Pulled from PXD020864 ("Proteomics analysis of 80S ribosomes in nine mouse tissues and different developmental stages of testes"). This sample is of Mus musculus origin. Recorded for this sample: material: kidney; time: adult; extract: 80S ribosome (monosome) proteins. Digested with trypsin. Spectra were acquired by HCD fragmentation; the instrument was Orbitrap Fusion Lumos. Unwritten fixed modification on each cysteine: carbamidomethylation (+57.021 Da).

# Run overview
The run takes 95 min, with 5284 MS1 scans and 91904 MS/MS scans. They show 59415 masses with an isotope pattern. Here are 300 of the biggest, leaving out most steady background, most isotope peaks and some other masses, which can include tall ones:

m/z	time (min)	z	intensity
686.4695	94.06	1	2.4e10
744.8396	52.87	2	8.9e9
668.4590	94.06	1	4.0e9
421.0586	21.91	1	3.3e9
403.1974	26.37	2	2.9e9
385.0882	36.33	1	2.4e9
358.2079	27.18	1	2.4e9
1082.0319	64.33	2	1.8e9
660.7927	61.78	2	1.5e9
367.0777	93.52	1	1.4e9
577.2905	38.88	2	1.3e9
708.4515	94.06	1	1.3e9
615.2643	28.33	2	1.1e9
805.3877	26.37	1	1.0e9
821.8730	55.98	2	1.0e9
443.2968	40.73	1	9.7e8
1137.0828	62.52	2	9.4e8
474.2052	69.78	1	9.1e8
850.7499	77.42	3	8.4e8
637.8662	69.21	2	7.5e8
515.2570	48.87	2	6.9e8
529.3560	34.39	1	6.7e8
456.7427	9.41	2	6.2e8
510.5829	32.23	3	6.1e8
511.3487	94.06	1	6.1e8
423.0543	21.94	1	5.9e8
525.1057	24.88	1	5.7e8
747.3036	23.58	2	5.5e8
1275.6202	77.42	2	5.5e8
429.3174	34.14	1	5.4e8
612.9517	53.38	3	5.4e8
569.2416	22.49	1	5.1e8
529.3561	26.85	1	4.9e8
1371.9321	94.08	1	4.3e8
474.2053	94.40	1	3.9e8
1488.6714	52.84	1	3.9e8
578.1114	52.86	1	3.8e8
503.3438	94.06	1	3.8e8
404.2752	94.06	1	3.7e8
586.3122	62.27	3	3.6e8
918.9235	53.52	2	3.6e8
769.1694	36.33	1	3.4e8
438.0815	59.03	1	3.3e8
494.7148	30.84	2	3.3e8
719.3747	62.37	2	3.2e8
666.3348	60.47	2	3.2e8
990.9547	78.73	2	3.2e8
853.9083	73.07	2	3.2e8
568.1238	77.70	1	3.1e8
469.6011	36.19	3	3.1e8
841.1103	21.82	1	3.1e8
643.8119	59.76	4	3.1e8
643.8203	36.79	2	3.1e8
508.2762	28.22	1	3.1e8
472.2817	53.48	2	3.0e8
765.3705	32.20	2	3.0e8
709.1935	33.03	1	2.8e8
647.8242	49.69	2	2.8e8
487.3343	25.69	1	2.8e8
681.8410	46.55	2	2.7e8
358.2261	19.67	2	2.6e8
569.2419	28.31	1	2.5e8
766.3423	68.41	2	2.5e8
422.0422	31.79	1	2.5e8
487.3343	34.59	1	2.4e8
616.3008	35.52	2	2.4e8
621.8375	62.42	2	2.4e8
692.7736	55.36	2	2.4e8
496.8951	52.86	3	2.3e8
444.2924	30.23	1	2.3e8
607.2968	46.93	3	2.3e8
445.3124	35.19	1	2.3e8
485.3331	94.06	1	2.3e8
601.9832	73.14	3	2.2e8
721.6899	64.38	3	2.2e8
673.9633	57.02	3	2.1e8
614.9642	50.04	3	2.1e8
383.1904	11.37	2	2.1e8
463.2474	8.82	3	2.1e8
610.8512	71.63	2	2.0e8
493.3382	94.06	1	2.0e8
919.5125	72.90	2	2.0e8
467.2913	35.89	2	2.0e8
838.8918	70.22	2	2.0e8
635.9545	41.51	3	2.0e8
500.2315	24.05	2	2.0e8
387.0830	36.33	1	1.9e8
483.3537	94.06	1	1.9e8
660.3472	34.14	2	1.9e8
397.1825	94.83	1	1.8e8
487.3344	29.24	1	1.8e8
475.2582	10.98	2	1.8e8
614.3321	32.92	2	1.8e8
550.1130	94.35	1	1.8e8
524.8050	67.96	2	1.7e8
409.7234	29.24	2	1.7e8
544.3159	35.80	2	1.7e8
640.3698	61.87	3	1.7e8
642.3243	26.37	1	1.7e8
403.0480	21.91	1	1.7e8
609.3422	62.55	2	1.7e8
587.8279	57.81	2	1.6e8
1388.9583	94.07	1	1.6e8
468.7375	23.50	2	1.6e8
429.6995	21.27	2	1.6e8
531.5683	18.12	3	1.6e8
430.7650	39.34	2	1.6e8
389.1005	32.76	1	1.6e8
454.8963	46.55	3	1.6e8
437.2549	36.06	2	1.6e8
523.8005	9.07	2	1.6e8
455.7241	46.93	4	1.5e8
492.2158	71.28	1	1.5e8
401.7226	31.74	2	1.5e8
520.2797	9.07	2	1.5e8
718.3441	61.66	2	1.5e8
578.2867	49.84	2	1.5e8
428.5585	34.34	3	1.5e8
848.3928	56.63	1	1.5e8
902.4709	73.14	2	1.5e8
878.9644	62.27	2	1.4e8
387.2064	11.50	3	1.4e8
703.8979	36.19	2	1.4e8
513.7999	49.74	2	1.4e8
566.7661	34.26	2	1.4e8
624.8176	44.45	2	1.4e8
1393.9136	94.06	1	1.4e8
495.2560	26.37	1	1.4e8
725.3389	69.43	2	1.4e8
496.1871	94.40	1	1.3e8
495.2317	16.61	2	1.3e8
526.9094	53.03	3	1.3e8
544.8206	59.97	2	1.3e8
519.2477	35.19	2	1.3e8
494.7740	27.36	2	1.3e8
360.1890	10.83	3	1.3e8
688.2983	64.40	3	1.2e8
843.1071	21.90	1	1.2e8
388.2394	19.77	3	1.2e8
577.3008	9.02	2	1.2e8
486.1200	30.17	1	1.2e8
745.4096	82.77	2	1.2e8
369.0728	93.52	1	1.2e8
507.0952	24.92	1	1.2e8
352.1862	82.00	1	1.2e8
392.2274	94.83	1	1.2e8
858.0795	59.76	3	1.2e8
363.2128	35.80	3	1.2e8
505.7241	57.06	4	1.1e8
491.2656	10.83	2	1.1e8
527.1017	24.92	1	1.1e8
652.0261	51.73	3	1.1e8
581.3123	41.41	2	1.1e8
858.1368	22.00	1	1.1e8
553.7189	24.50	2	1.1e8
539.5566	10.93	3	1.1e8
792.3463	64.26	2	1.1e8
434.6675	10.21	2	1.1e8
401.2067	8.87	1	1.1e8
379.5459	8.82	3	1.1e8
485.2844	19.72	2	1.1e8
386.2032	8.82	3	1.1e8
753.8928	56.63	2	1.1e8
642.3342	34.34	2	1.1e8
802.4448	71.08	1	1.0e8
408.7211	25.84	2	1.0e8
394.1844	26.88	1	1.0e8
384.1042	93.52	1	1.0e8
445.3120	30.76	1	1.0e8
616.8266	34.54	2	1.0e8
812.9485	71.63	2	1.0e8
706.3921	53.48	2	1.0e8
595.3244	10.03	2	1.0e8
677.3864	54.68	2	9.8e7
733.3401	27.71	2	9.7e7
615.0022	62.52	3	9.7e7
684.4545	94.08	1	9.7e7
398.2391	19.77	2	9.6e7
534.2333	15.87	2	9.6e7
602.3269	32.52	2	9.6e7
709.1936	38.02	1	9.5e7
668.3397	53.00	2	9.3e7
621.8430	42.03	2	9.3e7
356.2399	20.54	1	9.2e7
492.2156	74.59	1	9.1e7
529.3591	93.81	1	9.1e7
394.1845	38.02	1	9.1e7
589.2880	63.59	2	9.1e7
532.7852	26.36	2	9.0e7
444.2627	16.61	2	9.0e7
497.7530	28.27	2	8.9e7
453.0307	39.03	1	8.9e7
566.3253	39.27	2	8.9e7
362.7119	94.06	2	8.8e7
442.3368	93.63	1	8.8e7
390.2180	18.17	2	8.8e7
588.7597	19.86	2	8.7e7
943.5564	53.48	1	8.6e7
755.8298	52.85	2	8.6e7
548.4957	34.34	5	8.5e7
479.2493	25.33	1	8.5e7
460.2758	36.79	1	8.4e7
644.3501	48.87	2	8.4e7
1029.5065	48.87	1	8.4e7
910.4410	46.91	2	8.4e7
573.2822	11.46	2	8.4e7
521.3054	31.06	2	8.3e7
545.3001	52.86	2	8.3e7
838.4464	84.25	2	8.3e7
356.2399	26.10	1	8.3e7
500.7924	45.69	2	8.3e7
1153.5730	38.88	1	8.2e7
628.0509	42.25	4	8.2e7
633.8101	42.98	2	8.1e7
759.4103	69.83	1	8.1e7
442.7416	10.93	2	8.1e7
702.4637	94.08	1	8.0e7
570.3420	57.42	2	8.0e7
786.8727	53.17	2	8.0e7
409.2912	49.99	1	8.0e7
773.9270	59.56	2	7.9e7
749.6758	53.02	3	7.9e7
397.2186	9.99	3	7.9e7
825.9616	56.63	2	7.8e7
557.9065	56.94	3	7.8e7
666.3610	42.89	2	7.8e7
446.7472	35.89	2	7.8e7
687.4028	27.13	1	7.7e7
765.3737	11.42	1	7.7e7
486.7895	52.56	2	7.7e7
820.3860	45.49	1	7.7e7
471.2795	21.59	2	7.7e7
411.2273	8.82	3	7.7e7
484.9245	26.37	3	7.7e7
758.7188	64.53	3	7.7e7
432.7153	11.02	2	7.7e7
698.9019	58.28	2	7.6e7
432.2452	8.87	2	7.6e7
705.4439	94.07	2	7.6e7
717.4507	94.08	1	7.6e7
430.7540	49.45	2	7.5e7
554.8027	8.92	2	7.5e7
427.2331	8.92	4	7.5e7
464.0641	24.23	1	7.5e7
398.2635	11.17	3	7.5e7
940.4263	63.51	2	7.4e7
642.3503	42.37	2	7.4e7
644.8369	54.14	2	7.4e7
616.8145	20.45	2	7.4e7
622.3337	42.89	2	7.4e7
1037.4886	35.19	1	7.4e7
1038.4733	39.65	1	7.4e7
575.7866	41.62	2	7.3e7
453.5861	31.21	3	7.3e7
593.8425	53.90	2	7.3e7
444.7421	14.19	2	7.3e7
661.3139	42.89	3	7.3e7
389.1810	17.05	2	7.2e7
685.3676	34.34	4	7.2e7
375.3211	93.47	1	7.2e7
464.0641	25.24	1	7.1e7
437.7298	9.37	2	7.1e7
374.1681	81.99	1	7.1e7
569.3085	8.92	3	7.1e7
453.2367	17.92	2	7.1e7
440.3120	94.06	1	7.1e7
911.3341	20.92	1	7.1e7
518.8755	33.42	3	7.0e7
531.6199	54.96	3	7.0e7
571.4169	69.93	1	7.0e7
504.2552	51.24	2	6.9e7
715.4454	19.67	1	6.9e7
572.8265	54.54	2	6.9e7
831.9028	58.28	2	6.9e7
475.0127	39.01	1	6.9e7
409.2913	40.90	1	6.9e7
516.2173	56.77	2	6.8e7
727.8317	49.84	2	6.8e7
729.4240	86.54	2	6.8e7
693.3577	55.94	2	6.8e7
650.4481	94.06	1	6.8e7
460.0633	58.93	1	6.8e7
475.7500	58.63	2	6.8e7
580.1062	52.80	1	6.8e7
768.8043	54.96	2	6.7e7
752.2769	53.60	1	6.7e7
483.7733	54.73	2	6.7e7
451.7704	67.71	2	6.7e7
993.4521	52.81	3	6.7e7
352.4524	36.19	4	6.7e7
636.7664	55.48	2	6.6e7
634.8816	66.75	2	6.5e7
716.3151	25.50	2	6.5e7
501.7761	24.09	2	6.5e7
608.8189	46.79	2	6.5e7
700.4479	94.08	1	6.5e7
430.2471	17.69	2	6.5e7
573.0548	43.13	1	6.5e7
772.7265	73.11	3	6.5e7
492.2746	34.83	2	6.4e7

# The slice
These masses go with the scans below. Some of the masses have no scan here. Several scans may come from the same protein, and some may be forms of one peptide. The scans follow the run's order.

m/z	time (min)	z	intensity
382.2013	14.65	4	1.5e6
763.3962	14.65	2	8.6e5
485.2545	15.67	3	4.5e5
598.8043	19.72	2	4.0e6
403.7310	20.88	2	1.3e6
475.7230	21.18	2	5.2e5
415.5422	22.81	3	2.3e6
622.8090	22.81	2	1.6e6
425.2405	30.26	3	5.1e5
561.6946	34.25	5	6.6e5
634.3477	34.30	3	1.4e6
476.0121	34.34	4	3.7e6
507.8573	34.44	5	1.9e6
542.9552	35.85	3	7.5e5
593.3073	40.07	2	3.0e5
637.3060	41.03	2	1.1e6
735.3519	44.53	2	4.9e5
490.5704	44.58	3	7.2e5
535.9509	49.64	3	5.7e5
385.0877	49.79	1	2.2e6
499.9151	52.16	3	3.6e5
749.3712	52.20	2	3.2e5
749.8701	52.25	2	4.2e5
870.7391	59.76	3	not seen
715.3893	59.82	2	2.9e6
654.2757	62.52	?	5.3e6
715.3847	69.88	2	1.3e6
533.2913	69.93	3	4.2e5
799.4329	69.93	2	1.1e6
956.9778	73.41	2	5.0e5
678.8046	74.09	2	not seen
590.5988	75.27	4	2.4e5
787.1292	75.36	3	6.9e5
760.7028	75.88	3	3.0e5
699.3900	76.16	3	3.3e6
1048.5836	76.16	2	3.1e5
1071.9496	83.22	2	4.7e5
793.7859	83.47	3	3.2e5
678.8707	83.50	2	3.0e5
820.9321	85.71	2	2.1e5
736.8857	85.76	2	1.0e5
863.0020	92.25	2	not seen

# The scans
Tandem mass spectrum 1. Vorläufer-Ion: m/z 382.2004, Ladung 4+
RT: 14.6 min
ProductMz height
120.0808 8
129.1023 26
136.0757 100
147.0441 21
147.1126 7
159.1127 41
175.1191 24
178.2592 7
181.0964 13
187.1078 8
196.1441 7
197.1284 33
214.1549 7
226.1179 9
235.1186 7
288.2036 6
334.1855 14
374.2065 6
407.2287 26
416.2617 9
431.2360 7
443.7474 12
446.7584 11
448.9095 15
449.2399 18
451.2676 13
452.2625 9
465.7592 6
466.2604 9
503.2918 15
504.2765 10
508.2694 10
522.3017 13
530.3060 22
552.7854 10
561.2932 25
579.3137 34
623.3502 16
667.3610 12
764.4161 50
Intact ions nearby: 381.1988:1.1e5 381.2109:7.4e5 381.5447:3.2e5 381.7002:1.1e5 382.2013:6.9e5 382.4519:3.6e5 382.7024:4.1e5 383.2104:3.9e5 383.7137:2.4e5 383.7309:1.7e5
Best candidate: YQINDKPHNQIR (prob. 0.99)
Protein: Large ribosomal subunit protein mL65 (Mrps30, Q9D0G0)
Explained peaks: 175.1191 -> y1; 288.2036 -> y2; 416.2617 -> y3; 530.3060 -> y4; 667.3610 -> y5; 334.1855 -> y5++; 764.4161 -> y6; 446.7584 -> y7++; 504.2765 -> y8++; 561.2932 -> y9++; 552.7854 -> y9-NH3++; 235.1186 -> internal PH; 136.0757 -> immonium Y

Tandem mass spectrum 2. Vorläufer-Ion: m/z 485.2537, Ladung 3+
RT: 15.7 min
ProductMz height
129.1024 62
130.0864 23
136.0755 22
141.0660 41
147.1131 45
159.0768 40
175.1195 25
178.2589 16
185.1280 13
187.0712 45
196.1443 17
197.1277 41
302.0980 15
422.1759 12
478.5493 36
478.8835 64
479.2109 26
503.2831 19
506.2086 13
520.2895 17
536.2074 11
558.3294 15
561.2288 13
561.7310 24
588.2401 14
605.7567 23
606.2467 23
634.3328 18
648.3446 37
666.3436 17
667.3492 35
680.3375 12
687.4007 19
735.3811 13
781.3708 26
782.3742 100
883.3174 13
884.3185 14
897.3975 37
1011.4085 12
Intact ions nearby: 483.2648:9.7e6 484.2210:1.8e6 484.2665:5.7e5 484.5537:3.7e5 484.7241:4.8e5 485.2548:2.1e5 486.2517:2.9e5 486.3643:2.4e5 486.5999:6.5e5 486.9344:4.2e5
Best candidate: RLSYNTASNK[+43.0058]TR (prob. 0.35)
Protein: Large ribosomal subunit protein eL34 (Rpl34, Q9D1R9), if the peptide is right
Explained peaks: 175.1195 -> y1; 648.3446 -> y5; 520.2895 -> b4; 634.3328 -> b5; 735.3811 -> b6; 136.0755 -> immonium Y

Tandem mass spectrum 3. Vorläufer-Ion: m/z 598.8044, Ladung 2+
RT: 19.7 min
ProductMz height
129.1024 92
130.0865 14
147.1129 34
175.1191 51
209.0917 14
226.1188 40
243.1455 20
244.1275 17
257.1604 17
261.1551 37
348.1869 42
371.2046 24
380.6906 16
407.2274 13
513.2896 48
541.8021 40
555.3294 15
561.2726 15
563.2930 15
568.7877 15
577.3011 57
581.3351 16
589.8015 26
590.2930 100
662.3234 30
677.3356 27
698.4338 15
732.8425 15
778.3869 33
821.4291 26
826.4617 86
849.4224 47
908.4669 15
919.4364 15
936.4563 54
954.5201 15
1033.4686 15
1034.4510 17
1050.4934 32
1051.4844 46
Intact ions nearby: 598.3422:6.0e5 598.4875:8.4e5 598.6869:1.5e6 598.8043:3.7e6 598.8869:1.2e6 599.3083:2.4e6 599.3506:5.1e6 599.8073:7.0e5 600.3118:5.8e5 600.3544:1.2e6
Best candidate: [+43.0058]-RLSYNTASNK (prob. 0.65)
Protein: Large ribosomal subunit protein eL34 (Rpl34, Q9D1R9), if the peptide is right
Explained peaks: 147.1129 -> y1; 261.1551 -> y2; 348.1869 -> y3; 563.2930 -> b4; 677.3356 -> b5; 778.3869 -> b6; 849.4224 -> b7; 936.4563 -> b8; 1050.4934 -> b9; 129.1024 -> y1-H2O; 130.0865 -> y1-NH3; 243.1455 -> y2-H2O; 244.1275 -> y2-NH3; 380.6906 -> b6-H2O++; 1033.4686 -> b9-NH3; 821.4291 -> a7; 589.8015 -> parent-H2O++; 590.2930 -> parent-NH3++

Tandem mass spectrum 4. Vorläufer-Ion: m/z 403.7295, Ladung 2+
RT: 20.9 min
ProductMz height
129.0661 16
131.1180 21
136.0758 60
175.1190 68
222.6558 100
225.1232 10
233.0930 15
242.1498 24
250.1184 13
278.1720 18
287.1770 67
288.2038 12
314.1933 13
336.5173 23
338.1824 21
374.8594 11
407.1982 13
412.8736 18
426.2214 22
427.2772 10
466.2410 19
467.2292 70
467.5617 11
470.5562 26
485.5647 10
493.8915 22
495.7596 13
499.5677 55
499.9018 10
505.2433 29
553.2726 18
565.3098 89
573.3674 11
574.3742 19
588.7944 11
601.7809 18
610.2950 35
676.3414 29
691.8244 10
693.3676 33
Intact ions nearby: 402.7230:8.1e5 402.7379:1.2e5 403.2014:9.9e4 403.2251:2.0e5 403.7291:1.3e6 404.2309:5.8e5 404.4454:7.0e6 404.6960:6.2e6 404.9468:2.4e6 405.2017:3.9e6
Best candidate: QLVAGYR (prob. 0.50); else LQVAGYR (prob. 0.05)
Protein: Isoform 2 of Nucleolar protein 4 (Nol4, P60954-2) (or a close relative), if the peptide is right
Explained peaks (first sequence): 175.1190 -> y1; 338.1824 -> y2; 466.2410 -> y4; 565.3098 -> y5; 242.1498 -> b2; 225.1232 -> b2-NH3; 136.0758 -> immonium Y

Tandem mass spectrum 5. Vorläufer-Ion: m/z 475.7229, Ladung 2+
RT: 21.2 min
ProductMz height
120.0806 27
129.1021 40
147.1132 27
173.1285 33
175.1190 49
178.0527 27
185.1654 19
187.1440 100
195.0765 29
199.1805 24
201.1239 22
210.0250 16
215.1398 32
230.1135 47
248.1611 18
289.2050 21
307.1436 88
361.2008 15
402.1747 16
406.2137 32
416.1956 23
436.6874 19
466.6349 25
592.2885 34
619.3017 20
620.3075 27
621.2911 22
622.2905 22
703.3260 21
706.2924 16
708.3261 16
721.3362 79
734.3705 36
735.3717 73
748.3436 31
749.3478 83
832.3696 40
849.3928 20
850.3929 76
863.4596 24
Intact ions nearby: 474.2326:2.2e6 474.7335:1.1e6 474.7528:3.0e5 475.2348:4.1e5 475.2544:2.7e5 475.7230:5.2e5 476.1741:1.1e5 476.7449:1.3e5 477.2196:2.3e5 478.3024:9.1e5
Best candidate: TQEWVCK (prob. 0.99)
Protein: Oxysterol-binding protein-related protein 8 (Osbpl8, B9EJ86)
Explained peaks: 147.1132 -> y1; 307.1436 -> y2; 406.2137 -> y3; 592.2885 -> y4; 721.3362 -> y5; 849.3928 -> y6; 230.1135 -> b2; 129.1021 -> y1-H2O; 703.3260 -> y5-H2O; 832.3696 -> y6-NH3; 416.1956 -> y6-H2O++

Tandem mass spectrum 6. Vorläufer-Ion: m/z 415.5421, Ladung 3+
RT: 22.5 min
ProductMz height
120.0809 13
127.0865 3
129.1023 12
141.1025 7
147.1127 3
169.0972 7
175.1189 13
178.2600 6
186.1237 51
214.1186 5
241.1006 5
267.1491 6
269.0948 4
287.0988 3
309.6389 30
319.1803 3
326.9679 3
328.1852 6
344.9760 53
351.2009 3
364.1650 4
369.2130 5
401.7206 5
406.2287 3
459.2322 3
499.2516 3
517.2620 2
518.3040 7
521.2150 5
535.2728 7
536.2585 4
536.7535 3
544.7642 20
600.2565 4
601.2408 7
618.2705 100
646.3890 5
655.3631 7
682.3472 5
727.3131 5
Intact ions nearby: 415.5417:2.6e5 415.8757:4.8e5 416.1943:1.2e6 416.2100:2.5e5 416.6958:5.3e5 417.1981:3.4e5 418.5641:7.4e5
Best candidate: [+43.0058]-LGNDFHTNKR (prob. 0.85)
Protein: Small ribosomal subunit protein eS17 (Rps17, P63276)
Explained peaks: 175.1189 -> y1; 518.3040 -> y4; 655.3631 -> y5; 328.1852 -> y5++; 401.7206 -> y6++; 459.2322 -> y7++; 544.7642 -> y9++; 214.1186 -> b2; 727.3131 -> b6; 364.1650 -> b6++; 319.1803 -> y5-H2O++; 129.1023 -> a1; 186.1237 -> a2; 287.0988 -> internal GND; 120.0809 -> immonium F

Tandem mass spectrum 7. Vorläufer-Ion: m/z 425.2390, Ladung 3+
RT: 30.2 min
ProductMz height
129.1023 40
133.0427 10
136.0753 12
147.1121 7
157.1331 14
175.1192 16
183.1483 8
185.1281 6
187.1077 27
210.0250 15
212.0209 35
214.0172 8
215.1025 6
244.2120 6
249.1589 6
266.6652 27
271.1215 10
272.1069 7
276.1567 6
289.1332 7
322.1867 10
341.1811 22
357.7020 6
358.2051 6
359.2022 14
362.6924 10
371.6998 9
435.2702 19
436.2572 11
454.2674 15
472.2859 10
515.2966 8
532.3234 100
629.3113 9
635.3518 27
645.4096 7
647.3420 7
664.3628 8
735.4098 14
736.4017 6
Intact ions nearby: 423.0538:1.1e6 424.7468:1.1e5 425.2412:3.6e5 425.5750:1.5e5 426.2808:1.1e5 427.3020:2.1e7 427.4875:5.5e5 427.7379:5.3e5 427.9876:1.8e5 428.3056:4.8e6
Best candidate: CKPDKLPLFR (prob. 0.98)
Protein: Large ribosomal subunit protein mL65 (Mrps30, Q9D0G0)
Explained peaks: 175.1192 -> y1; 322.1867 -> y2; 435.2702 -> y3; 532.3234 -> y4; 266.6652 -> y4++; 645.4096 -> y5; 289.1332 -> b2; 629.3113 -> b5; 371.6998 -> b6++; 515.2966 -> y4-NH3; 436.2572 -> y7-NH3++; 271.1215 -> b2-H2O; 272.1069 -> b2-NH3; 362.6924 -> b6-H2O++; 133.0427 -> a1; 341.1811 -> internal KPD; 454.2674 -> internal PDKL

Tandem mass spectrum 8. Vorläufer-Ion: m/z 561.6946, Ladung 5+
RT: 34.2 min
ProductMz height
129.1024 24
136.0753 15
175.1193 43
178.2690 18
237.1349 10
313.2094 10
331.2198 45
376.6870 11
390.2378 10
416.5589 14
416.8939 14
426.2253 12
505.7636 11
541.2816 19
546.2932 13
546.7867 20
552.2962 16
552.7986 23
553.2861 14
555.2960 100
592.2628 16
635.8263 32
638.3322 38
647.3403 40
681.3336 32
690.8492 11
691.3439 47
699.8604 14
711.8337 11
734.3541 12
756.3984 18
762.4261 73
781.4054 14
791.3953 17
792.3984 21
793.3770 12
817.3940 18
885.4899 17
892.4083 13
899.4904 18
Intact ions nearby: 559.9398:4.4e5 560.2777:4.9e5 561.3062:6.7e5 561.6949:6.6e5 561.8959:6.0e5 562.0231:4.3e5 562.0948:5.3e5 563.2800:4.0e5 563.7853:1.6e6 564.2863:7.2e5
Best candidate: IRKPFHTDNPSIQGQWHPFTNKR (prob. 0.90)
Protein: Large ribosomal subunit protein mL43 (Mrpl43, Q5RL20)
Explained peaks: 175.1193 -> y1; 762.4261 -> y6; 899.4904 -> y7; 635.8263 -> y10++; 699.8604 -> y11++; 756.3984 -> y12++; 390.2378 -> b6++; 555.2960 -> b9++; 647.3403 -> b11++; 690.8492 -> y11-H2O++; 691.3439 -> y11-NH3++; 791.3953 -> y13-NH3++; 546.2932 -> b9-H2O++; 546.7867 -> b9-NH3++; 638.3322 -> b11-H2O++

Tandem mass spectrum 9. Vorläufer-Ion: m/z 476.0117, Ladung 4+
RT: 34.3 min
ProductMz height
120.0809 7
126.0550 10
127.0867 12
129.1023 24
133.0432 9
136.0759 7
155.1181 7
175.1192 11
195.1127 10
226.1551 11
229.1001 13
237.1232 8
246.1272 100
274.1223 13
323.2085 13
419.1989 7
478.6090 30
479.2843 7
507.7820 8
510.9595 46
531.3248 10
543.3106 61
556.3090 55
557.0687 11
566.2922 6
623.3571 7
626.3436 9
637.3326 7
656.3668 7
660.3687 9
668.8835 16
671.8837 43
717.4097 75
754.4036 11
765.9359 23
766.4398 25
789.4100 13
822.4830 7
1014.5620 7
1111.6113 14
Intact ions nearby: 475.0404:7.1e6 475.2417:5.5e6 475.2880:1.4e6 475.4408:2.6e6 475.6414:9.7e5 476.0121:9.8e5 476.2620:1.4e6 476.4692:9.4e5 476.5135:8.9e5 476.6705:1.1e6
Best candidate: CLPPPPKPPKEESGLVR (prob. 0.99)
Protein: Large ribosomal subunit protein uL10m (Mrpl10, Q3TBW2)
Explained peaks: 175.1192 -> y1; 531.3248 -> y5; 660.3687 -> y6; 789.4100 -> y7; 1014.5620 -> y9; 507.7820 -> y9++; 1111.6113 -> y10; 556.3090 -> y10++; 668.8835 -> y12++; 717.4097 -> y13++; 478.6090 -> y13+++; 765.9359 -> y14++; 510.9595 -> y14+++; 543.3106 -> y15+++; 274.1223 -> b2; 133.0432 -> a1; 246.1272 -> a2; 195.1127 -> internal PP; 226.1551 -> internal PK; 323.2085 -> internal PPK; 766.4398 -> y14++ isotope

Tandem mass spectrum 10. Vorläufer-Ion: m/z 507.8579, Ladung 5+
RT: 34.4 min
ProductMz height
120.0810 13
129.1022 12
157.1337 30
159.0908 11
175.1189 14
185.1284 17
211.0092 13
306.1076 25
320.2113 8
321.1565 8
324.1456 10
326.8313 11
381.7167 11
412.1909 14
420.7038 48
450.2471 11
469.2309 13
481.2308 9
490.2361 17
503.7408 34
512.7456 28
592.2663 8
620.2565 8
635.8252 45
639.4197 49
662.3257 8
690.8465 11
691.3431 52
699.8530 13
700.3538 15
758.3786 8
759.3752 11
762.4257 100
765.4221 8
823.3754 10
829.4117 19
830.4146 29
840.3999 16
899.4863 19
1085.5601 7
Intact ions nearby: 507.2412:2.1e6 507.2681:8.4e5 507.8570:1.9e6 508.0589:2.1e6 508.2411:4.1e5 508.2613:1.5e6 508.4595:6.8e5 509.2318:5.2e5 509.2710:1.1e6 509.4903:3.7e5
Relative to scan 8, the neutral mass is about 269.18 Da lighter. Recurring here: scan 8's y1, y6, y7, y10++ and y11++. Moved by the same mass, divided by the ion's charge: that scan's b9++ to 420.7038 (b7++ here), b11++ to 512.7456 (b9++ here).
Best candidate: KPFHTDNPSIQGQWHPFTNKR (prob. 0.90)
Protein: Large ribosomal subunit protein mL43 (Mrpl43, Q5RL20)
Explained peaks: 175.1189 -> y1; 762.4257 -> y6; 381.7167 -> y6++; 899.4863 -> y7; 450.2471 -> y7++; 1085.5601 -> y8; 635.8252 -> y10++; 699.8530 -> y11++; 840.3999 -> b7; 420.7038 -> b7++; 469.2309 -> b8++; 512.7456 -> b9++; 690.8465 -> y11-H2O++; 691.3431 -> y11-NH3++; 823.3754 -> b7-NH3; 412.1909 -> b7-NH3++; 503.7408 -> b9-H2O++; 324.1456 -> internal WH; 120.0810 -> immonium F; 159.0908 -> immonium W; 700.3538 -> y11++ isotope

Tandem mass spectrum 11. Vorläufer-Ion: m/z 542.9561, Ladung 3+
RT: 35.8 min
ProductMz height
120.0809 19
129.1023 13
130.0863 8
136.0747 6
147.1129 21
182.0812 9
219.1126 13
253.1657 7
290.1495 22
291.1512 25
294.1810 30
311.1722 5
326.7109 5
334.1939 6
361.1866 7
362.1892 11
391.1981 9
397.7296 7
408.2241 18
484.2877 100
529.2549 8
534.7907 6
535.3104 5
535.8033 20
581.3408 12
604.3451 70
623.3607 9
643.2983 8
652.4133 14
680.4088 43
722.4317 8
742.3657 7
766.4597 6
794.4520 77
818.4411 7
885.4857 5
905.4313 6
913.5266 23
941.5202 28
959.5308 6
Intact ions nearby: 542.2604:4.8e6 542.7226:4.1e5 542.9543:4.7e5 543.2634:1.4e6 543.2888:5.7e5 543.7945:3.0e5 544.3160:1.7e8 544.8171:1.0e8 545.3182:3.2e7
Best candidate: RNPGVVVYVNPRPC (prob. 0.85)
Protein: Large ribosomal subunit protein mL43 (Mrpl43, Q5RL20)
Explained peaks: 529.2549 -> y4; 643.2983 -> y5; 742.3657 -> y6; 905.4313 -> y7; 623.3607 -> b6; 722.4317 -> b7; 885.4857 -> b8; 136.0747 -> immonium Y

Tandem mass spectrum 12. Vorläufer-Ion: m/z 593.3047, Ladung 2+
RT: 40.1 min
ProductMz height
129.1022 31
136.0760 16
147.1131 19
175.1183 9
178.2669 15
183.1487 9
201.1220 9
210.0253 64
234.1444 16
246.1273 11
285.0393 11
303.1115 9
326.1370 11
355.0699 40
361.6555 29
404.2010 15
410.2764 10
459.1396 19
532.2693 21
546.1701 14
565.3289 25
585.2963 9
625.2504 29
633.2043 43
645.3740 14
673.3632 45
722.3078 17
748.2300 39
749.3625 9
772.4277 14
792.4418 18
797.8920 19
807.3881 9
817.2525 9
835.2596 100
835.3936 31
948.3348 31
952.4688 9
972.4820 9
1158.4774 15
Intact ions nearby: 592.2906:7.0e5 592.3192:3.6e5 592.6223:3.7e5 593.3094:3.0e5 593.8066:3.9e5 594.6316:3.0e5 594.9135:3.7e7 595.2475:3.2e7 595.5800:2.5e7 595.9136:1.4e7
Best candidate: LREFVFCSK (prob. 0.90)
Protein: Large ribosomal subunit protein bL35m (Mrpl35, Q9CQL6)
Explained peaks: 147.1131 -> y1; 234.1444 -> y2; 645.3740 -> b5; 792.4418 -> b6; 952.4688 -> b7; 129.1022 -> y1-H2O

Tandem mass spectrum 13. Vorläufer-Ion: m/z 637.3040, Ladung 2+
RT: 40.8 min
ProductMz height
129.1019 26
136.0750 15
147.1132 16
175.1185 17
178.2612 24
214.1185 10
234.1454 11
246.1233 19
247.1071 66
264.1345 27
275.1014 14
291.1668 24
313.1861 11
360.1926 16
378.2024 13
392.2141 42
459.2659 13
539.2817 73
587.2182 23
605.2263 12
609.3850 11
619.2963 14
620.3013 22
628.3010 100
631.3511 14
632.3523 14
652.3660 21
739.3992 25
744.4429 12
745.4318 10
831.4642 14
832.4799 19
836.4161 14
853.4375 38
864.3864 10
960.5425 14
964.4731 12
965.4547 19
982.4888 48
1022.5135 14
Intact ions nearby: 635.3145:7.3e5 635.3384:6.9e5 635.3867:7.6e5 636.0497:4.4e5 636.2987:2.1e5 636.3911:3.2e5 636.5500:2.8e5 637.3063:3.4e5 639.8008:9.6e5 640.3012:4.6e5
Best candidate: QYENSIFTGSK (prob. 0.99)
Protein: Large ribosomal subunit protein mL65 (Mrps30, Q9D0G0)
Explained peaks: 147.1132 -> y1; 234.1454 -> y2; 291.1668 -> y3; 392.2141 -> y4; 539.2817 -> y5; 652.3660 -> y6; 739.3992 -> y7; 853.4375 -> y8; 982.4888 -> y9; 129.1019 -> y1-H2O; 836.4161 -> y8-NH3; 964.4731 -> y9-H2O; 275.1014 -> b2-NH3; 605.2263 -> b5-NH3; 864.3864 -> b7-H2O; 264.1345 -> a2; 628.3010 -> parent-H2O++; 136.0750 -> immonium Y
Likely co-fragmented peptide: VGGVQSLGGTGALR/2 at m/z 636.36, with 175.1185 -> y1; 214.1185 -> b3; 313.1861 -> b4; 631.3511 -> y7; 831.4642 -> y9

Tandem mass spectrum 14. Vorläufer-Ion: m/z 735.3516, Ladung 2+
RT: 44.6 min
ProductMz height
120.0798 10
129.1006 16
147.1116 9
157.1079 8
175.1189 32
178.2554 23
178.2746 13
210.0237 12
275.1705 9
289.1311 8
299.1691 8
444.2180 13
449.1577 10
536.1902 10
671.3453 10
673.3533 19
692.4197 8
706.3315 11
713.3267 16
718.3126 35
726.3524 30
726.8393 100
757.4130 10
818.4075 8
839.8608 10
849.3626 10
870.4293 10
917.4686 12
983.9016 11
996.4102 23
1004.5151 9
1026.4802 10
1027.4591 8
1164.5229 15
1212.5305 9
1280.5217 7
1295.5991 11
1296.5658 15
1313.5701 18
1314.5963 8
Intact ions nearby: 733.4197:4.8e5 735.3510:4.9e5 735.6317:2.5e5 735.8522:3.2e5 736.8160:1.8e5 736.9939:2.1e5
Best candidate: RTGELNFVSCMR (prob. 0.99)
Protein: Ester hydrolase C11orf54 homolog (Q91V76)
Explained peaks: 175.1189 -> y1; 1026.4802 -> y8; 1212.5305 -> y10; 444.2180 -> b4; 671.3453 -> b6; 818.4075 -> b7; 917.4686 -> b8; 1004.5151 -> b9; 1295.5991 -> b11; 157.1079 -> y1-H2O; 289.1311 -> y2-NH3; 449.1577 -> y3-NH3; 536.1902 -> y4-NH3; 1296.5658 -> y11-NH3; 726.3524 -> parent-H2O++; 726.8393 -> parent-NH3++; 120.0798 -> immonium F

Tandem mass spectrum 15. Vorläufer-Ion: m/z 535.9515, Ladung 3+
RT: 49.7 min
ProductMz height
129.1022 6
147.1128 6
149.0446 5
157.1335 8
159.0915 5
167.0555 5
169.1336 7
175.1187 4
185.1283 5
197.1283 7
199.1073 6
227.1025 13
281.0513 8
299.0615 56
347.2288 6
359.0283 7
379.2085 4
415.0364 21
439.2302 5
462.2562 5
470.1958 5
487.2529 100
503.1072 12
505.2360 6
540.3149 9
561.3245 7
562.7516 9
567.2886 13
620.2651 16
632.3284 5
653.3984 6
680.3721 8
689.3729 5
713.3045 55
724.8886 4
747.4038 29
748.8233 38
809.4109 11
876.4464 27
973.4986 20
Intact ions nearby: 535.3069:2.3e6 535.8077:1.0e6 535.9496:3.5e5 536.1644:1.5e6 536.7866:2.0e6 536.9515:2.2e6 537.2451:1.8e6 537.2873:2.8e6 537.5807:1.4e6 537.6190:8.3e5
Best candidate: VGVLAASMEAKASSQR isolated at M+1 (prob. 0.55)
Protein: LIM domain and actin-binding protein 1 (Lima1, Q9ERG0), if the peptide is right
Explained peaks: 175.1187 -> y1; 747.4038 -> y7; 876.4464 -> y8; 724.8886 -> y14++; 129.1022 -> a2

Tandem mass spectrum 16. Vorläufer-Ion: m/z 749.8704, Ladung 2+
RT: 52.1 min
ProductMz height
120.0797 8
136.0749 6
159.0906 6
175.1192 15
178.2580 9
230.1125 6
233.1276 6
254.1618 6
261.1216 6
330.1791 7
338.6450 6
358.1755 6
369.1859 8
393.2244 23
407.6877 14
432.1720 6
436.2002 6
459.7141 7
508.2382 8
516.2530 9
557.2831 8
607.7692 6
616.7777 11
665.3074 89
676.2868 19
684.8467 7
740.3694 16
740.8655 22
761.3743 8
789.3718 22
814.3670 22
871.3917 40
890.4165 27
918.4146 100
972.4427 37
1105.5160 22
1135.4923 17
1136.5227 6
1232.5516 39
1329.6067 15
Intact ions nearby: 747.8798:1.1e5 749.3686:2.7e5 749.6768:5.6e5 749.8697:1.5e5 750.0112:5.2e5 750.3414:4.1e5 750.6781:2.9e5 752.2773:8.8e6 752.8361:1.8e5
Best candidate: EFVEREVTDFAR isolated at M+1 (prob. 0.60)
Protein: Large ribosomal subunit protein mL43 (Mrpl43, Q5RL20), if the peptide is right
Explained peaks: 175.1192 -> y1; 393.2244 -> y3; 684.8467 -> y11++; 1105.5160 -> b9; 358.1755 -> b3-H2O; 740.3694 -> parent-H2O++; 740.8655 -> parent-NH3++; 120.0797 -> immonium F

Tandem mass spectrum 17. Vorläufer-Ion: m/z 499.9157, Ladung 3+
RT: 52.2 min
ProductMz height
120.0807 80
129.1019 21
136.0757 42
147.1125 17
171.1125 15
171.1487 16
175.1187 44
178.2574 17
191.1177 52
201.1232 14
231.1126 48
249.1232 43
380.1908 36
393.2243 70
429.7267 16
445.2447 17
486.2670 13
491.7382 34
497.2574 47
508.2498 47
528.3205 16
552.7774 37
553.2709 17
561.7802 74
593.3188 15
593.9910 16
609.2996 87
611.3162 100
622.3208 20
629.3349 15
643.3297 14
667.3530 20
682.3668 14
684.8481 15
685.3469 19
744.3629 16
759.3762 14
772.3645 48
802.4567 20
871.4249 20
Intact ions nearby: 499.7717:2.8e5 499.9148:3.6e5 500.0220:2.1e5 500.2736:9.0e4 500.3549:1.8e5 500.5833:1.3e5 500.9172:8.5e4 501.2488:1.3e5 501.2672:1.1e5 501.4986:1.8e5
Best candidate: EFVEREVTDFAR (prob. 0.99)
Protein: Large ribosomal subunit protein mL43 (Mrpl43, Q5RL20)
Explained peaks: 175.1187 -> y1; 393.2243 -> y3; 508.2498 -> y4; 609.2996 -> y5; 497.2574 -> y8++; 561.7802 -> y9++; 611.3162 -> y10++; 684.8481 -> y11++; 552.7774 -> y9-H2O++; 772.3645 -> b6-H2O; 871.4249 -> b7-H2O; 249.1232 -> a2; 201.1232 -> internal VT; 486.2670 -> internal REVT; 120.0807 -> immonium F; 685.3469 -> y11++ isotope

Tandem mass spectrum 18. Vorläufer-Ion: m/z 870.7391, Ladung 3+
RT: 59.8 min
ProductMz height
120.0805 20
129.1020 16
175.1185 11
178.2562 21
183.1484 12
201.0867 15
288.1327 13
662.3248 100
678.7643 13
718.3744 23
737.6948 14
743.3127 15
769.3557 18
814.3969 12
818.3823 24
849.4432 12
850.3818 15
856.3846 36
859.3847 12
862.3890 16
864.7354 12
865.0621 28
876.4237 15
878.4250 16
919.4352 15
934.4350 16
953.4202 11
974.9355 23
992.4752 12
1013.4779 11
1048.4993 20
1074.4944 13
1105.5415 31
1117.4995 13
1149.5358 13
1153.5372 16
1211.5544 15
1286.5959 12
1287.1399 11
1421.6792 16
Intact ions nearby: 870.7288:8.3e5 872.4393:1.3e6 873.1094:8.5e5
Best candidate: KNLCWGSQSQPLYETVEDNDVK (prob. 0.90)
Protein: Large ribosomal subunit protein mL65 (Mrps30, Q9D0G0)
Explained peaks: 818.3823 -> y7; 919.4352 -> y8; 1048.4993 -> y9; 1211.5544 -> y10; 1421.6792 -> y12; 1286.5959 -> b11; 129.1020 -> y1-H2O; 864.7354 -> parent-H2O+++; 865.0621 -> parent-NH3+++

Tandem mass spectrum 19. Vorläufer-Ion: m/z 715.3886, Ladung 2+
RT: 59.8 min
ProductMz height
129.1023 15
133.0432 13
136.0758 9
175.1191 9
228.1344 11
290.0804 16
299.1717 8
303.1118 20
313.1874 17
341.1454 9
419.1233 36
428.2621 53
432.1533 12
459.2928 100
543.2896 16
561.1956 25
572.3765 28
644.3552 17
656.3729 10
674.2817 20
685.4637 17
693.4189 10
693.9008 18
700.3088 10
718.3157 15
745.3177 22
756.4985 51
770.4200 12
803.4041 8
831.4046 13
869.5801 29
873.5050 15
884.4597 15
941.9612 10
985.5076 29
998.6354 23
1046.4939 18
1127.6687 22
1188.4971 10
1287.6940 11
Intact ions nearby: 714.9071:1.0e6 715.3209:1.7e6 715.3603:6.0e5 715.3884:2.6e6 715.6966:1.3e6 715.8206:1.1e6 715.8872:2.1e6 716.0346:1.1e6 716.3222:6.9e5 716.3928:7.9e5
Best candidate: [+43.0058]-VCEEIAIIPSKK (prob. 0.90)
Protein: Small ribosomal subunit protein eS17 (Rps17, P63276)
Explained peaks: 459.2928 -> y4; 572.3765 -> y5; 685.4637 -> y6; 756.4985 -> y7; 869.5801 -> y8; 998.6354 -> y9; 1127.6687 -> y10; 1287.6940 -> y11; 644.3552 -> y11++; 303.1118 -> b2; 432.1533 -> b3; 561.1956 -> b4; 674.2817 -> b5; 745.3177 -> b6; 129.1023 -> y1-H2O; 290.0804 -> internal CE; 313.1874 -> internal PSK; 419.1233 -> internal CEE; 133.0432 -> immonium C(cam)

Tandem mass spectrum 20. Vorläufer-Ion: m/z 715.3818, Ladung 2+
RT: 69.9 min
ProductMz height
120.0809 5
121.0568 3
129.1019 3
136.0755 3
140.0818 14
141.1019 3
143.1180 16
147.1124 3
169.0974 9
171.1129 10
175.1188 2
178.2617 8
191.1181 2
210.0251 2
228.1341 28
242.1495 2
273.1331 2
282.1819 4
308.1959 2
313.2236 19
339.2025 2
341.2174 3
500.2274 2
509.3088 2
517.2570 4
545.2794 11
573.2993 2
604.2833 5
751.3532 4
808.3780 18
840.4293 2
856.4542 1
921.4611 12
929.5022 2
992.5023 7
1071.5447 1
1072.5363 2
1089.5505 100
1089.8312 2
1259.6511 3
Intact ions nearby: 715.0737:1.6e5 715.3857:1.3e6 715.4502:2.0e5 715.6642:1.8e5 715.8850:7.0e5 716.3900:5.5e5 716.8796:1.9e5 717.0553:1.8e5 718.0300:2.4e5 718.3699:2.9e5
Best candidate: AVGIPALGFSPMNR (prob. 0.99)
Protein: Aminoacylase-1 (Acy1, Q99JW2)
Explained peaks: 175.1188 -> y1; 517.2570 -> y4; 604.2833 -> y5; 751.3532 -> y6; 808.3780 -> y7; 921.4611 -> y8; 992.5023 -> y9; 1089.5505 -> y10; 545.2794 -> y10++; 1259.6511 -> y12; 171.1129 -> b2; 228.1341 -> b3; 341.2174 -> b4; 509.3088 -> b6; 500.2274 -> y4-NH3; 1071.5447 -> y10-H2O; 143.1180 -> a2; 313.2236 -> a4; 141.1019 -> internal PA-CO; 169.0974 -> internal PA; 242.1495 -> internal ALG; 282.1819 -> internal IPA; 339.2025 -> internal GIPA; 573.2993 -> internal PALGFS; 120.0809 -> immonium F

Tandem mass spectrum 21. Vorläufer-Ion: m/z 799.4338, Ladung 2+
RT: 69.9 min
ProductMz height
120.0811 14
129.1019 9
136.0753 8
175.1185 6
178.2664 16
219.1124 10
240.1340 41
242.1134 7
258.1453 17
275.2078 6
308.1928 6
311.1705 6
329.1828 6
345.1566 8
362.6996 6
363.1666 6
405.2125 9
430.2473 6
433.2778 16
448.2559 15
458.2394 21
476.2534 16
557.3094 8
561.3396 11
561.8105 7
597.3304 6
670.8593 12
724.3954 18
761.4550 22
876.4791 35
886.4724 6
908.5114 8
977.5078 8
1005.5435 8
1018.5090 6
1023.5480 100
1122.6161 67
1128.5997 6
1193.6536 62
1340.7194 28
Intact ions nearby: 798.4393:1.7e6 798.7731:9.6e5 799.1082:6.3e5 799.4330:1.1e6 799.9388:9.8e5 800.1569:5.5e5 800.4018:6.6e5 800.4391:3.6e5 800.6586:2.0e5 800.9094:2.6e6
Best candidate: GSIFAVFDSIQSAKK (prob. 0.99)
Protein: Lupus La protein homolog (Ssb, P32067)
Explained peaks: 275.2078 -> y2; 433.2778 -> y4; 561.3396 -> y5; 761.4550 -> y7; 876.4791 -> y8; 1023.5480 -> y9; 1122.6161 -> y10; 561.8105 -> y10++; 1193.6536 -> y11; 597.3304 -> y11++; 1340.7194 -> y12; 670.8593 -> y12++; 258.1453 -> b3; 405.2125 -> b4; 476.2534 -> b5; 129.1019 -> y1-H2O; 1005.5435 -> y9-H2O; 240.1340 -> b3-H2O; 458.2394 -> b5-H2O; 557.3094 -> b6-H2O; 448.2559 -> a5; 219.1124 -> internal FA; 311.1705 -> internal SIQ-H2O; 329.1828 -> internal SIQ; 120.0811 -> immonium F

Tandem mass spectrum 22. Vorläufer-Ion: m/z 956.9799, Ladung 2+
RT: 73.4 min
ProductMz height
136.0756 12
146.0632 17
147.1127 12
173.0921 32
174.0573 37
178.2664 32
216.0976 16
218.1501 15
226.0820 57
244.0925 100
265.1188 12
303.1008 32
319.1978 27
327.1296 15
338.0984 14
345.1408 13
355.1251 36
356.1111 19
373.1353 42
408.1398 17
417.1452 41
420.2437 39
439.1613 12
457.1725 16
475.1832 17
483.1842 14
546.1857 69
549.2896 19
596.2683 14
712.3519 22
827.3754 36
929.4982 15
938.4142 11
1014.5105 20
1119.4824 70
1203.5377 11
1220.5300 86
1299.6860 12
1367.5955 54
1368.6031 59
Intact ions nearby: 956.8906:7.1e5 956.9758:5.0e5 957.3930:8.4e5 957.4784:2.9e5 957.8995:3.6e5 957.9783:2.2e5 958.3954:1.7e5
Best candidate: EDGAQLLASQEKELDLGP (prob. 0.60)
Protein: Large ribosomal subunit protein mL65 (Mrps30, Q9D0G0), if the peptide is right
Explained peaks: 173.0921 -> y2; 1299.6860 -> y12; 373.1353 -> b4; 355.1251 -> b4-H2O; 483.1842 -> b5-H2O; 596.2683 -> b6-H2O; 345.1408 -> a4

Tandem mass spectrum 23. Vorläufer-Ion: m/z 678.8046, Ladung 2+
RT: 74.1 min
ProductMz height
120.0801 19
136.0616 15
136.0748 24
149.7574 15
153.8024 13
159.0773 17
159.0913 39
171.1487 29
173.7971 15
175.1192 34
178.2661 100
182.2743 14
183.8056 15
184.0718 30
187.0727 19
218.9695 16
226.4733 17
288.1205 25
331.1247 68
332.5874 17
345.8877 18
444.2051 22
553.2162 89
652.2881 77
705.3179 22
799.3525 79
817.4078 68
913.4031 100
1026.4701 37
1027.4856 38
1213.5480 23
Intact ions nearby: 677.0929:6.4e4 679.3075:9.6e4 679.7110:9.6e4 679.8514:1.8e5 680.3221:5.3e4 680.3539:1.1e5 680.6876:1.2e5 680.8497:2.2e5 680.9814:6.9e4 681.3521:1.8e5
Against scan 14, the neutral mass is about 113.09 Da lighter. The peaks in common include scan 14's y1 and y8. Shifted by that mass: scan 14's b4 to 331.1247 (b3 here), b7 to 705.3179 (b6 here).
Best candidate: [+43.0058]-TGELNFVSCMR (prob. 0.90)
Protein: Ester hydrolase C11orf54 homolog (Q91V76)
Explained peaks: 175.1192 -> y1; 553.2162 -> y4; 652.2881 -> y5; 799.3525 -> y6; 913.4031 -> y7; 1026.4701 -> y8; 331.1247 -> b3; 444.2051 -> b4; 705.3179 -> b6; 184.0718 -> b2-H2O; 159.0773 -> internal GE-CO; 187.0727 -> internal GE; 120.0801 -> immonium F

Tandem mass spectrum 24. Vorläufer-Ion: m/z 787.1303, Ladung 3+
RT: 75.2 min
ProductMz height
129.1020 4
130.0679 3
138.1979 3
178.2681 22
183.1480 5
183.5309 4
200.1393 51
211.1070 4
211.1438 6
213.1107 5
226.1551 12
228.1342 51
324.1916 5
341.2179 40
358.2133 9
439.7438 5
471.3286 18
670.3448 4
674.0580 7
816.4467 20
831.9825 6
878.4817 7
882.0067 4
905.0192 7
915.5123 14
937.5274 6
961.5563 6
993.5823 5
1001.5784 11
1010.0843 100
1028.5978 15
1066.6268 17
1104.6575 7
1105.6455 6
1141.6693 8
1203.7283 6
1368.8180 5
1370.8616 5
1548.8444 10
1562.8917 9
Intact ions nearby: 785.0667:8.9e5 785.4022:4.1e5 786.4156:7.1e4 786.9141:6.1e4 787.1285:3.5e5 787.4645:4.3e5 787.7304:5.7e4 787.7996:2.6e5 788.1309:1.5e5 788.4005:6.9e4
Best candidate: NLLPLFVGHNLLLVSEEPKVK (prob. 0.99)
Protein: Large ribosomal subunit protein uL10m (Mrpl10, Q3TBW2)
Explained peaks: 471.3286 -> y4; 816.4467 -> y7; 915.5123 -> y8; 1028.5978 -> y9; 1368.8180 -> y12; 1562.8917 -> y14; 905.0192 -> y16++; 961.5563 -> y17++; 1010.0843 -> y18++; 1066.6268 -> y19++; 228.1342 -> b2; 341.2179 -> b3; 129.1020 -> y1-H2O; 1001.5784 -> y18-NH3++; 211.1070 -> b2-NH3; 324.1916 -> b3-NH3; 200.1393 -> a2; 183.1480 -> internal LP-CO; 211.1438 -> internal LP; 226.1551 -> internal PK; 358.2133 -> internal PLF

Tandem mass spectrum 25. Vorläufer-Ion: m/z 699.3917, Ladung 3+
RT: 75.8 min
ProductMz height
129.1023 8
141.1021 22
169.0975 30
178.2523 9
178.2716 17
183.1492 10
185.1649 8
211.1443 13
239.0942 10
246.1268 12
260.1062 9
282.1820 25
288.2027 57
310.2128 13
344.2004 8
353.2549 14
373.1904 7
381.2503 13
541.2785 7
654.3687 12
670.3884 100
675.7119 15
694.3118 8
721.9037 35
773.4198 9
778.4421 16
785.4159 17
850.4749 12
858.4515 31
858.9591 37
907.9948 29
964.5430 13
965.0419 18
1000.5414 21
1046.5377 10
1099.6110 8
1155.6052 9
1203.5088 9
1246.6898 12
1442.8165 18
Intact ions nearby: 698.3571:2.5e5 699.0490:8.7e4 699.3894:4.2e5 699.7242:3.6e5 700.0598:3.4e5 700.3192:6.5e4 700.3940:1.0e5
Best candidate: APLVCLPVFVSKDPGLDLR (prob. 0.99)
Protein: Ester hydrolase C11orf54 homolog (Q91V76)
Explained peaks: 288.2027 -> y2; 670.3884 -> y6; 785.4159 -> y7; 1000.5414 -> y9; 1099.6110 -> y10; 1246.6898 -> y11; 1442.8165 -> y13; 721.9037 -> y13++; 778.4421 -> y14++; 858.4515 -> y15++; 907.9948 -> y16++; 964.5430 -> y17++; 675.7119 -> y18+++; 169.0975 -> b2; 282.1820 -> b3; 381.2503 -> b4; 541.2785 -> b5; 654.3687 -> b6; 850.4749 -> b8; 141.1021 -> a2; 353.2549 -> a4; 183.1492 -> internal PL-CO; 211.1443 -> internal PL; 260.1062 -> internal VC; 310.2128 -> internal PLV; 373.1904 -> internal LVC; 858.9591 -> y15++ isotope; 965.0419 -> y17++ isotope

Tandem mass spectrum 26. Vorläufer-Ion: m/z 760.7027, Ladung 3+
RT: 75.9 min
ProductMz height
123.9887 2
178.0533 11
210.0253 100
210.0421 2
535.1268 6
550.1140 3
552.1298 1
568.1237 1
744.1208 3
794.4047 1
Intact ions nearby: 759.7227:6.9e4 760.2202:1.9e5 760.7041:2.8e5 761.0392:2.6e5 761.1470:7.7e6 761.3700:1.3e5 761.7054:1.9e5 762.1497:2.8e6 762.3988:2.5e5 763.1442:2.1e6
Best candidate: ICTVQPNPDYGGAITFLEER (prob. 0.60)
Protein: Aminoacylase-1 (Acy1, Q99JW2), if the peptide is right
Explained peaks: 794.4047 -> y6

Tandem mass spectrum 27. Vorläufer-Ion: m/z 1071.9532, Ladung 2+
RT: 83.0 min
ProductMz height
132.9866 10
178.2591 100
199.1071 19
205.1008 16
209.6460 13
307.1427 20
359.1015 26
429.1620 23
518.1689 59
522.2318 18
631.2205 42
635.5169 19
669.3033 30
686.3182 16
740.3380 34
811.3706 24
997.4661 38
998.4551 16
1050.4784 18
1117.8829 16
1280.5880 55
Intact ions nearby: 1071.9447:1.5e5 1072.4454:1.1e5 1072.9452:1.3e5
Best candidate: MTPTDDSDPWWAAFSGACK (prob. 0.90)
Protein: Aminoacylase-1 (Acy1, Q99JW2)
Explained peaks: 307.1427 -> y2; 522.2318 -> y5; 669.3033 -> y6; 740.3380 -> y7; 811.3706 -> y8; 997.4661 -> y9; 1280.5880 -> y11; 205.1008 -> a2; 429.1620 -> internal PTDD; 631.2205 -> internal PTDDSD

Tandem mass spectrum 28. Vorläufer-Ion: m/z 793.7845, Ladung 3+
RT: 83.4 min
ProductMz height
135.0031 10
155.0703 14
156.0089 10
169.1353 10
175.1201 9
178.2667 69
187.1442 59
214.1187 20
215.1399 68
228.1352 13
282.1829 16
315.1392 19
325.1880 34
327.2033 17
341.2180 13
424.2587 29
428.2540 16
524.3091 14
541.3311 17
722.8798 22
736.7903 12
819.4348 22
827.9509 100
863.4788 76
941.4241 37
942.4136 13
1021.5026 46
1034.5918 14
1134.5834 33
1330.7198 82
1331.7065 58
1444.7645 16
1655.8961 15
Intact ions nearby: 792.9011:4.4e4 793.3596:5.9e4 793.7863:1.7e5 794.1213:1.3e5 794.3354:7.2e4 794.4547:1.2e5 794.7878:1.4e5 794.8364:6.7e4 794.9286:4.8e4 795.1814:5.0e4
Best candidate: TLVNLLAPLNPVLSTAALDCKR (prob. 0.90)
Protein: Large ribosomal subunit protein mL65 (Mrps30, Q9D0G0)
Explained peaks: 175.1201 -> y1; 1021.5026 -> y9; 1134.5834 -> y10; 1330.7198 -> y12; 1444.7645 -> y13; 722.8798 -> y13++; 827.9509 -> y15++; 863.4788 -> y16++; 215.1399 -> b2; 428.2540 -> b4; 541.3311 -> b5; 819.4348 -> y15-NH3++; 524.3091 -> b5-NH3; 187.1442 -> a2; 214.1187 -> internal VN; 228.1352 -> internal NL; 282.1829 -> internal LAP; 325.1880 -> internal PLN; 327.2033 -> internal LVN; 341.2180 -> internal NLL; 424.2587 -> internal LNPV

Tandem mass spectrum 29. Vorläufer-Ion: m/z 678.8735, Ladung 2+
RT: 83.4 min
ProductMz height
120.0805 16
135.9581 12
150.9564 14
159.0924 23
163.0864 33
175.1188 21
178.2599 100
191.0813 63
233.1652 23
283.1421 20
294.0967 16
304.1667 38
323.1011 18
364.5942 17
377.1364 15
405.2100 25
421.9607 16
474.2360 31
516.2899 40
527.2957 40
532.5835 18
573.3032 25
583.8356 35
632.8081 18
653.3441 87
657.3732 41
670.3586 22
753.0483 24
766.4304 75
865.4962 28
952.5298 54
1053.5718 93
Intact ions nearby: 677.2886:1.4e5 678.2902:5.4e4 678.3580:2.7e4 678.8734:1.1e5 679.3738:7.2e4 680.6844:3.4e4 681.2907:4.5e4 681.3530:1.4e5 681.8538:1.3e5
Best candidate: [+43.0058]-FLTSVLHNGLGR (prob. 0.90)
Protein: Large ribosomal subunit protein mL43 (Mrpl43, Q5RL20)
Explained peaks: 175.1188 -> y1; 516.2899 -> y5; 653.3441 -> y6; 766.4304 -> y7; 865.4962 -> y8; 952.5298 -> y9; 1053.5718 -> y10; 527.2957 -> y10++; 583.8356 -> y11++; 191.0813 -> b1; 304.1667 -> b2; 405.2100 -> b3; 474.2360 -> b4-H2O; 573.3032 -> b5-H2O; 163.0864 -> a1; 670.3586 -> parent-NH3++; 120.0805 -> immonium F

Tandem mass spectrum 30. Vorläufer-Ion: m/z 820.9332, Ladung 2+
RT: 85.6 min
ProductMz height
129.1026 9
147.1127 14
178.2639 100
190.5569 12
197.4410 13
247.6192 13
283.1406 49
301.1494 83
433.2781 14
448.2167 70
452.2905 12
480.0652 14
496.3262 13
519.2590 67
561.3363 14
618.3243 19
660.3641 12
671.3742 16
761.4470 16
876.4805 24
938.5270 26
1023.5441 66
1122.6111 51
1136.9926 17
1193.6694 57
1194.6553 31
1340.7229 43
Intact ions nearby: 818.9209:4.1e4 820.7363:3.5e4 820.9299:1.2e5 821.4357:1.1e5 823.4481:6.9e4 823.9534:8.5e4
Relative to scan 21, the neutral mass is about 43.00 Da heavier. Recurring here: that scan's y4, y5, y7, y8, y9, y10, y11 and y12. Shifted by that mass: that scan's b3 to 301.1494, b4 to 448.2167, b5 to 519.2590.
Best candidate: [+43.0058]-GSIFAVFDSIQSAKK (prob. 0.90)
Protein: Lupus La protein homolog (Ssb, P32067)
Explained peaks: 147.1127 -> y1; 433.2781 -> y4; 561.3363 -> y5; 761.4470 -> y7; 876.4805 -> y8; 1023.5441 -> y9; 1122.6111 -> y10; 1193.6694 -> y11; 1340.7229 -> y12; 301.1494 -> b3; 448.2167 -> b4; 519.2590 -> b5; 618.3243 -> b6; 129.1026 -> y1-H2O; 283.1406 -> b3-H2O

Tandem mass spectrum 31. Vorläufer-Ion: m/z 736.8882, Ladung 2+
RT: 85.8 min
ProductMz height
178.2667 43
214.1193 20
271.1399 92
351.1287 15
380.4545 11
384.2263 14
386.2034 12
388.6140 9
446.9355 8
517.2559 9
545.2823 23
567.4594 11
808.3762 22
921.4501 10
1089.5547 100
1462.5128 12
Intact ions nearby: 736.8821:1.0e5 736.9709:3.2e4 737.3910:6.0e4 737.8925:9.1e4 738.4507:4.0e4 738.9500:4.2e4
Best candidate: [+43.0058]-AVGIPALGFSPMNR (prob. 0.40)
Protein: Aminoacylase-1 (Acy1, Q99JW2), if the peptide is right
Explained peaks: 517.2559 -> y4; 808.3762 -> y7; 921.4501 -> y8; 1089.5547 -> y10; 545.2823 -> y10++; 214.1193 -> b2; 271.1399 -> b3; 384.2263 -> b4

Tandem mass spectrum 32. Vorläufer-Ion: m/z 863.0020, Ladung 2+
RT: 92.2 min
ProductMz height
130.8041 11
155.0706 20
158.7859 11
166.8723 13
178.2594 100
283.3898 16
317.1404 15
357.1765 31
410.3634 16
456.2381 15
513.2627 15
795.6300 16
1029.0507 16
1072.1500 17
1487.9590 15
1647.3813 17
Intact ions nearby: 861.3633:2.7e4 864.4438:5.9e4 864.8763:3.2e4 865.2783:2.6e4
Best candidate: no peptide assigned

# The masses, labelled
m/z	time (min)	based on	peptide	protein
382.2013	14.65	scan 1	YQINDKPHNQIR	Mrps30
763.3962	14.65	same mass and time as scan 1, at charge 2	YQINDKPHNQIR	Mrps30
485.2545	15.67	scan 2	RLSYNTASNK[+43.0058]TR (only a guess)	Rpl34, if the peptide is right
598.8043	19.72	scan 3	[+43.0058]-RLSYNTASNK (uncertain)	Rpl34, if the peptide is right
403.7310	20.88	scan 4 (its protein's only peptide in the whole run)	QLVAGYR (uncertain)	Nol4 (or a close relative), if the peptide is right (rests on one peptide)
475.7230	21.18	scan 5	TQEWVCK	Osbpl8
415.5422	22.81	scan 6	[+43.0058]-LGNDFHTNKR	Rps17
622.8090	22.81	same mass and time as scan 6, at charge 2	[+43.0058]-LGNDFHTNKR	Rps17
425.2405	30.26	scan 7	CKPDKLPLFR	Mrps30
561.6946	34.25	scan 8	IRKPFHTDNPSIQGQWHPFTNKR	Mrpl43
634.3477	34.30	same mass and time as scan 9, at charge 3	CLPPPPKPPKEESGLVR	Mrpl10
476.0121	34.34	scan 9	CLPPPPKPPKEESGLVR	Mrpl10
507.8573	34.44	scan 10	KPFHTDNPSIQGQWHPFTNKR	Mrpl43
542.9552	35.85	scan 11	RNPGVVVYVNPRPC	Mrpl43
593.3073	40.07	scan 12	LREFVFCSK	Mrpl35
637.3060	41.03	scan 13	QYENSIFTGSK	Mrps30
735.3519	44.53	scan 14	RTGELNFVSCMR	Ester hydrolase C11orf54 homolog (Q91V76)
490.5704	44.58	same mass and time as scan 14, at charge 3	RTGELNFVSCMR	Ester hydrolase C11orf54 homolog (Q91V76)
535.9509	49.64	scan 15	VGVLAASMEAKASSQR isolated at M+1 (uncertain)	Lima1, if the peptide is right
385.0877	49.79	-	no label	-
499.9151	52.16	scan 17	EFVEREVTDFAR	Mrpl43
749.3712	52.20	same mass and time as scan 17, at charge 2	EFVEREVTDFAR	Mrpl43
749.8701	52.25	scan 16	EFVEREVTDFAR isolated at M+1 (uncertain)	Mrpl43, if the peptide is right
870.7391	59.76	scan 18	KNLCWGSQSQPLYETVEDNDVK	Mrps30
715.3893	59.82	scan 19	[+43.0058]-VCEEIAIIPSKK	Rps17
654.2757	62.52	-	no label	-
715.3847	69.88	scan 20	AVGIPALGFSPMNR	Acy1
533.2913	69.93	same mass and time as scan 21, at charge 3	GSIFAVFDSIQSAKK	Ssb
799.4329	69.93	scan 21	GSIFAVFDSIQSAKK	Ssb
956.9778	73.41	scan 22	EDGAQLLASQEKELDLGP (uncertain)	Mrps30, if the peptide is right
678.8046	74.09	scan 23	[+43.0058]-TGELNFVSCMR	Ester hydrolase C11orf54 homolog (Q91V76)
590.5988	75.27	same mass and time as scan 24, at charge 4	NLLPLFVGHNLLLVSEEPKVK	Mrpl10
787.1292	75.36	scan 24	NLLPLFVGHNLLLVSEEPKVK	Mrpl10
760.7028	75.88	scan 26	ICTVQPNPDYGGAITFLEER (uncertain)	Acy1, if the peptide is right
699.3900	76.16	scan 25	APLVCLPVFVSKDPGLDLR	Ester hydrolase C11orf54 homolog (Q91V76)
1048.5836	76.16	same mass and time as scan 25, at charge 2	APLVCLPVFVSKDPGLDLR	Ester hydrolase C11orf54 homolog (Q91V76)
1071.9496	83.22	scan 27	MTPTDDSDPWWAAFSGACK	Acy1
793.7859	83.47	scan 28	TLVNLLAPLNPVLSTAALDCKR	Mrps30
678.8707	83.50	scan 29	[+43.0058]-FLTSVLHNGLGR	Mrpl43
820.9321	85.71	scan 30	[+43.0058]-GSIFAVFDSIQSAKK	Ssb
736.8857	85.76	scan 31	[+43.0058]-AVGIPALGFSPMNR (only a guess)	Acy1, if the peptide is right
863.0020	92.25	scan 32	no label	-

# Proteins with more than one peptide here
- Scans 1, 7, 13, 18 and 28: 5 peptides of Large ribosomal subunit protein mL65 (Mrps30, Q9D0G0). These scans cover residues 177-198, 225-236, 260-269, 271-281 and 384-405 of its 442 residues. Scan 22 may belong here too.
- Scans 6 and 19: 2 peptides of Small ribosomal subunit protein eS17 (Rps17, P63276). These scans cover residues 24-45 of its 135 residues.
- Scans 8, 10, 11, 17 and 29: 5 peptides of Large ribosomal subunit protein mL43 (Mrpl43, Q5RL20). These scans cover residues 10-21, 45-70 and 115-137 of its 159 residues. Scan 16 may belong here too.
- Scans 9 and 24: 2 peptides of Large ribosomal subunit protein uL10m (Mrpl10, Q3TBW2). These scans cover residues 64-80 and 142-162 of its 262 residues.
- Scans 14, 23 and 25: 3 peptides of Ester hydrolase C11orf54 homolog (Q91V76). These scans cover residues 178-189 and 245-263 of its 315 residues.
- Scans 20 and 27: 2 peptides of Aminoacylase-1 (Acy1, Q99JW2). These scans cover residues 314-332 and 354-367 of its 408 residues. Scans 26 and 31 may belong here too.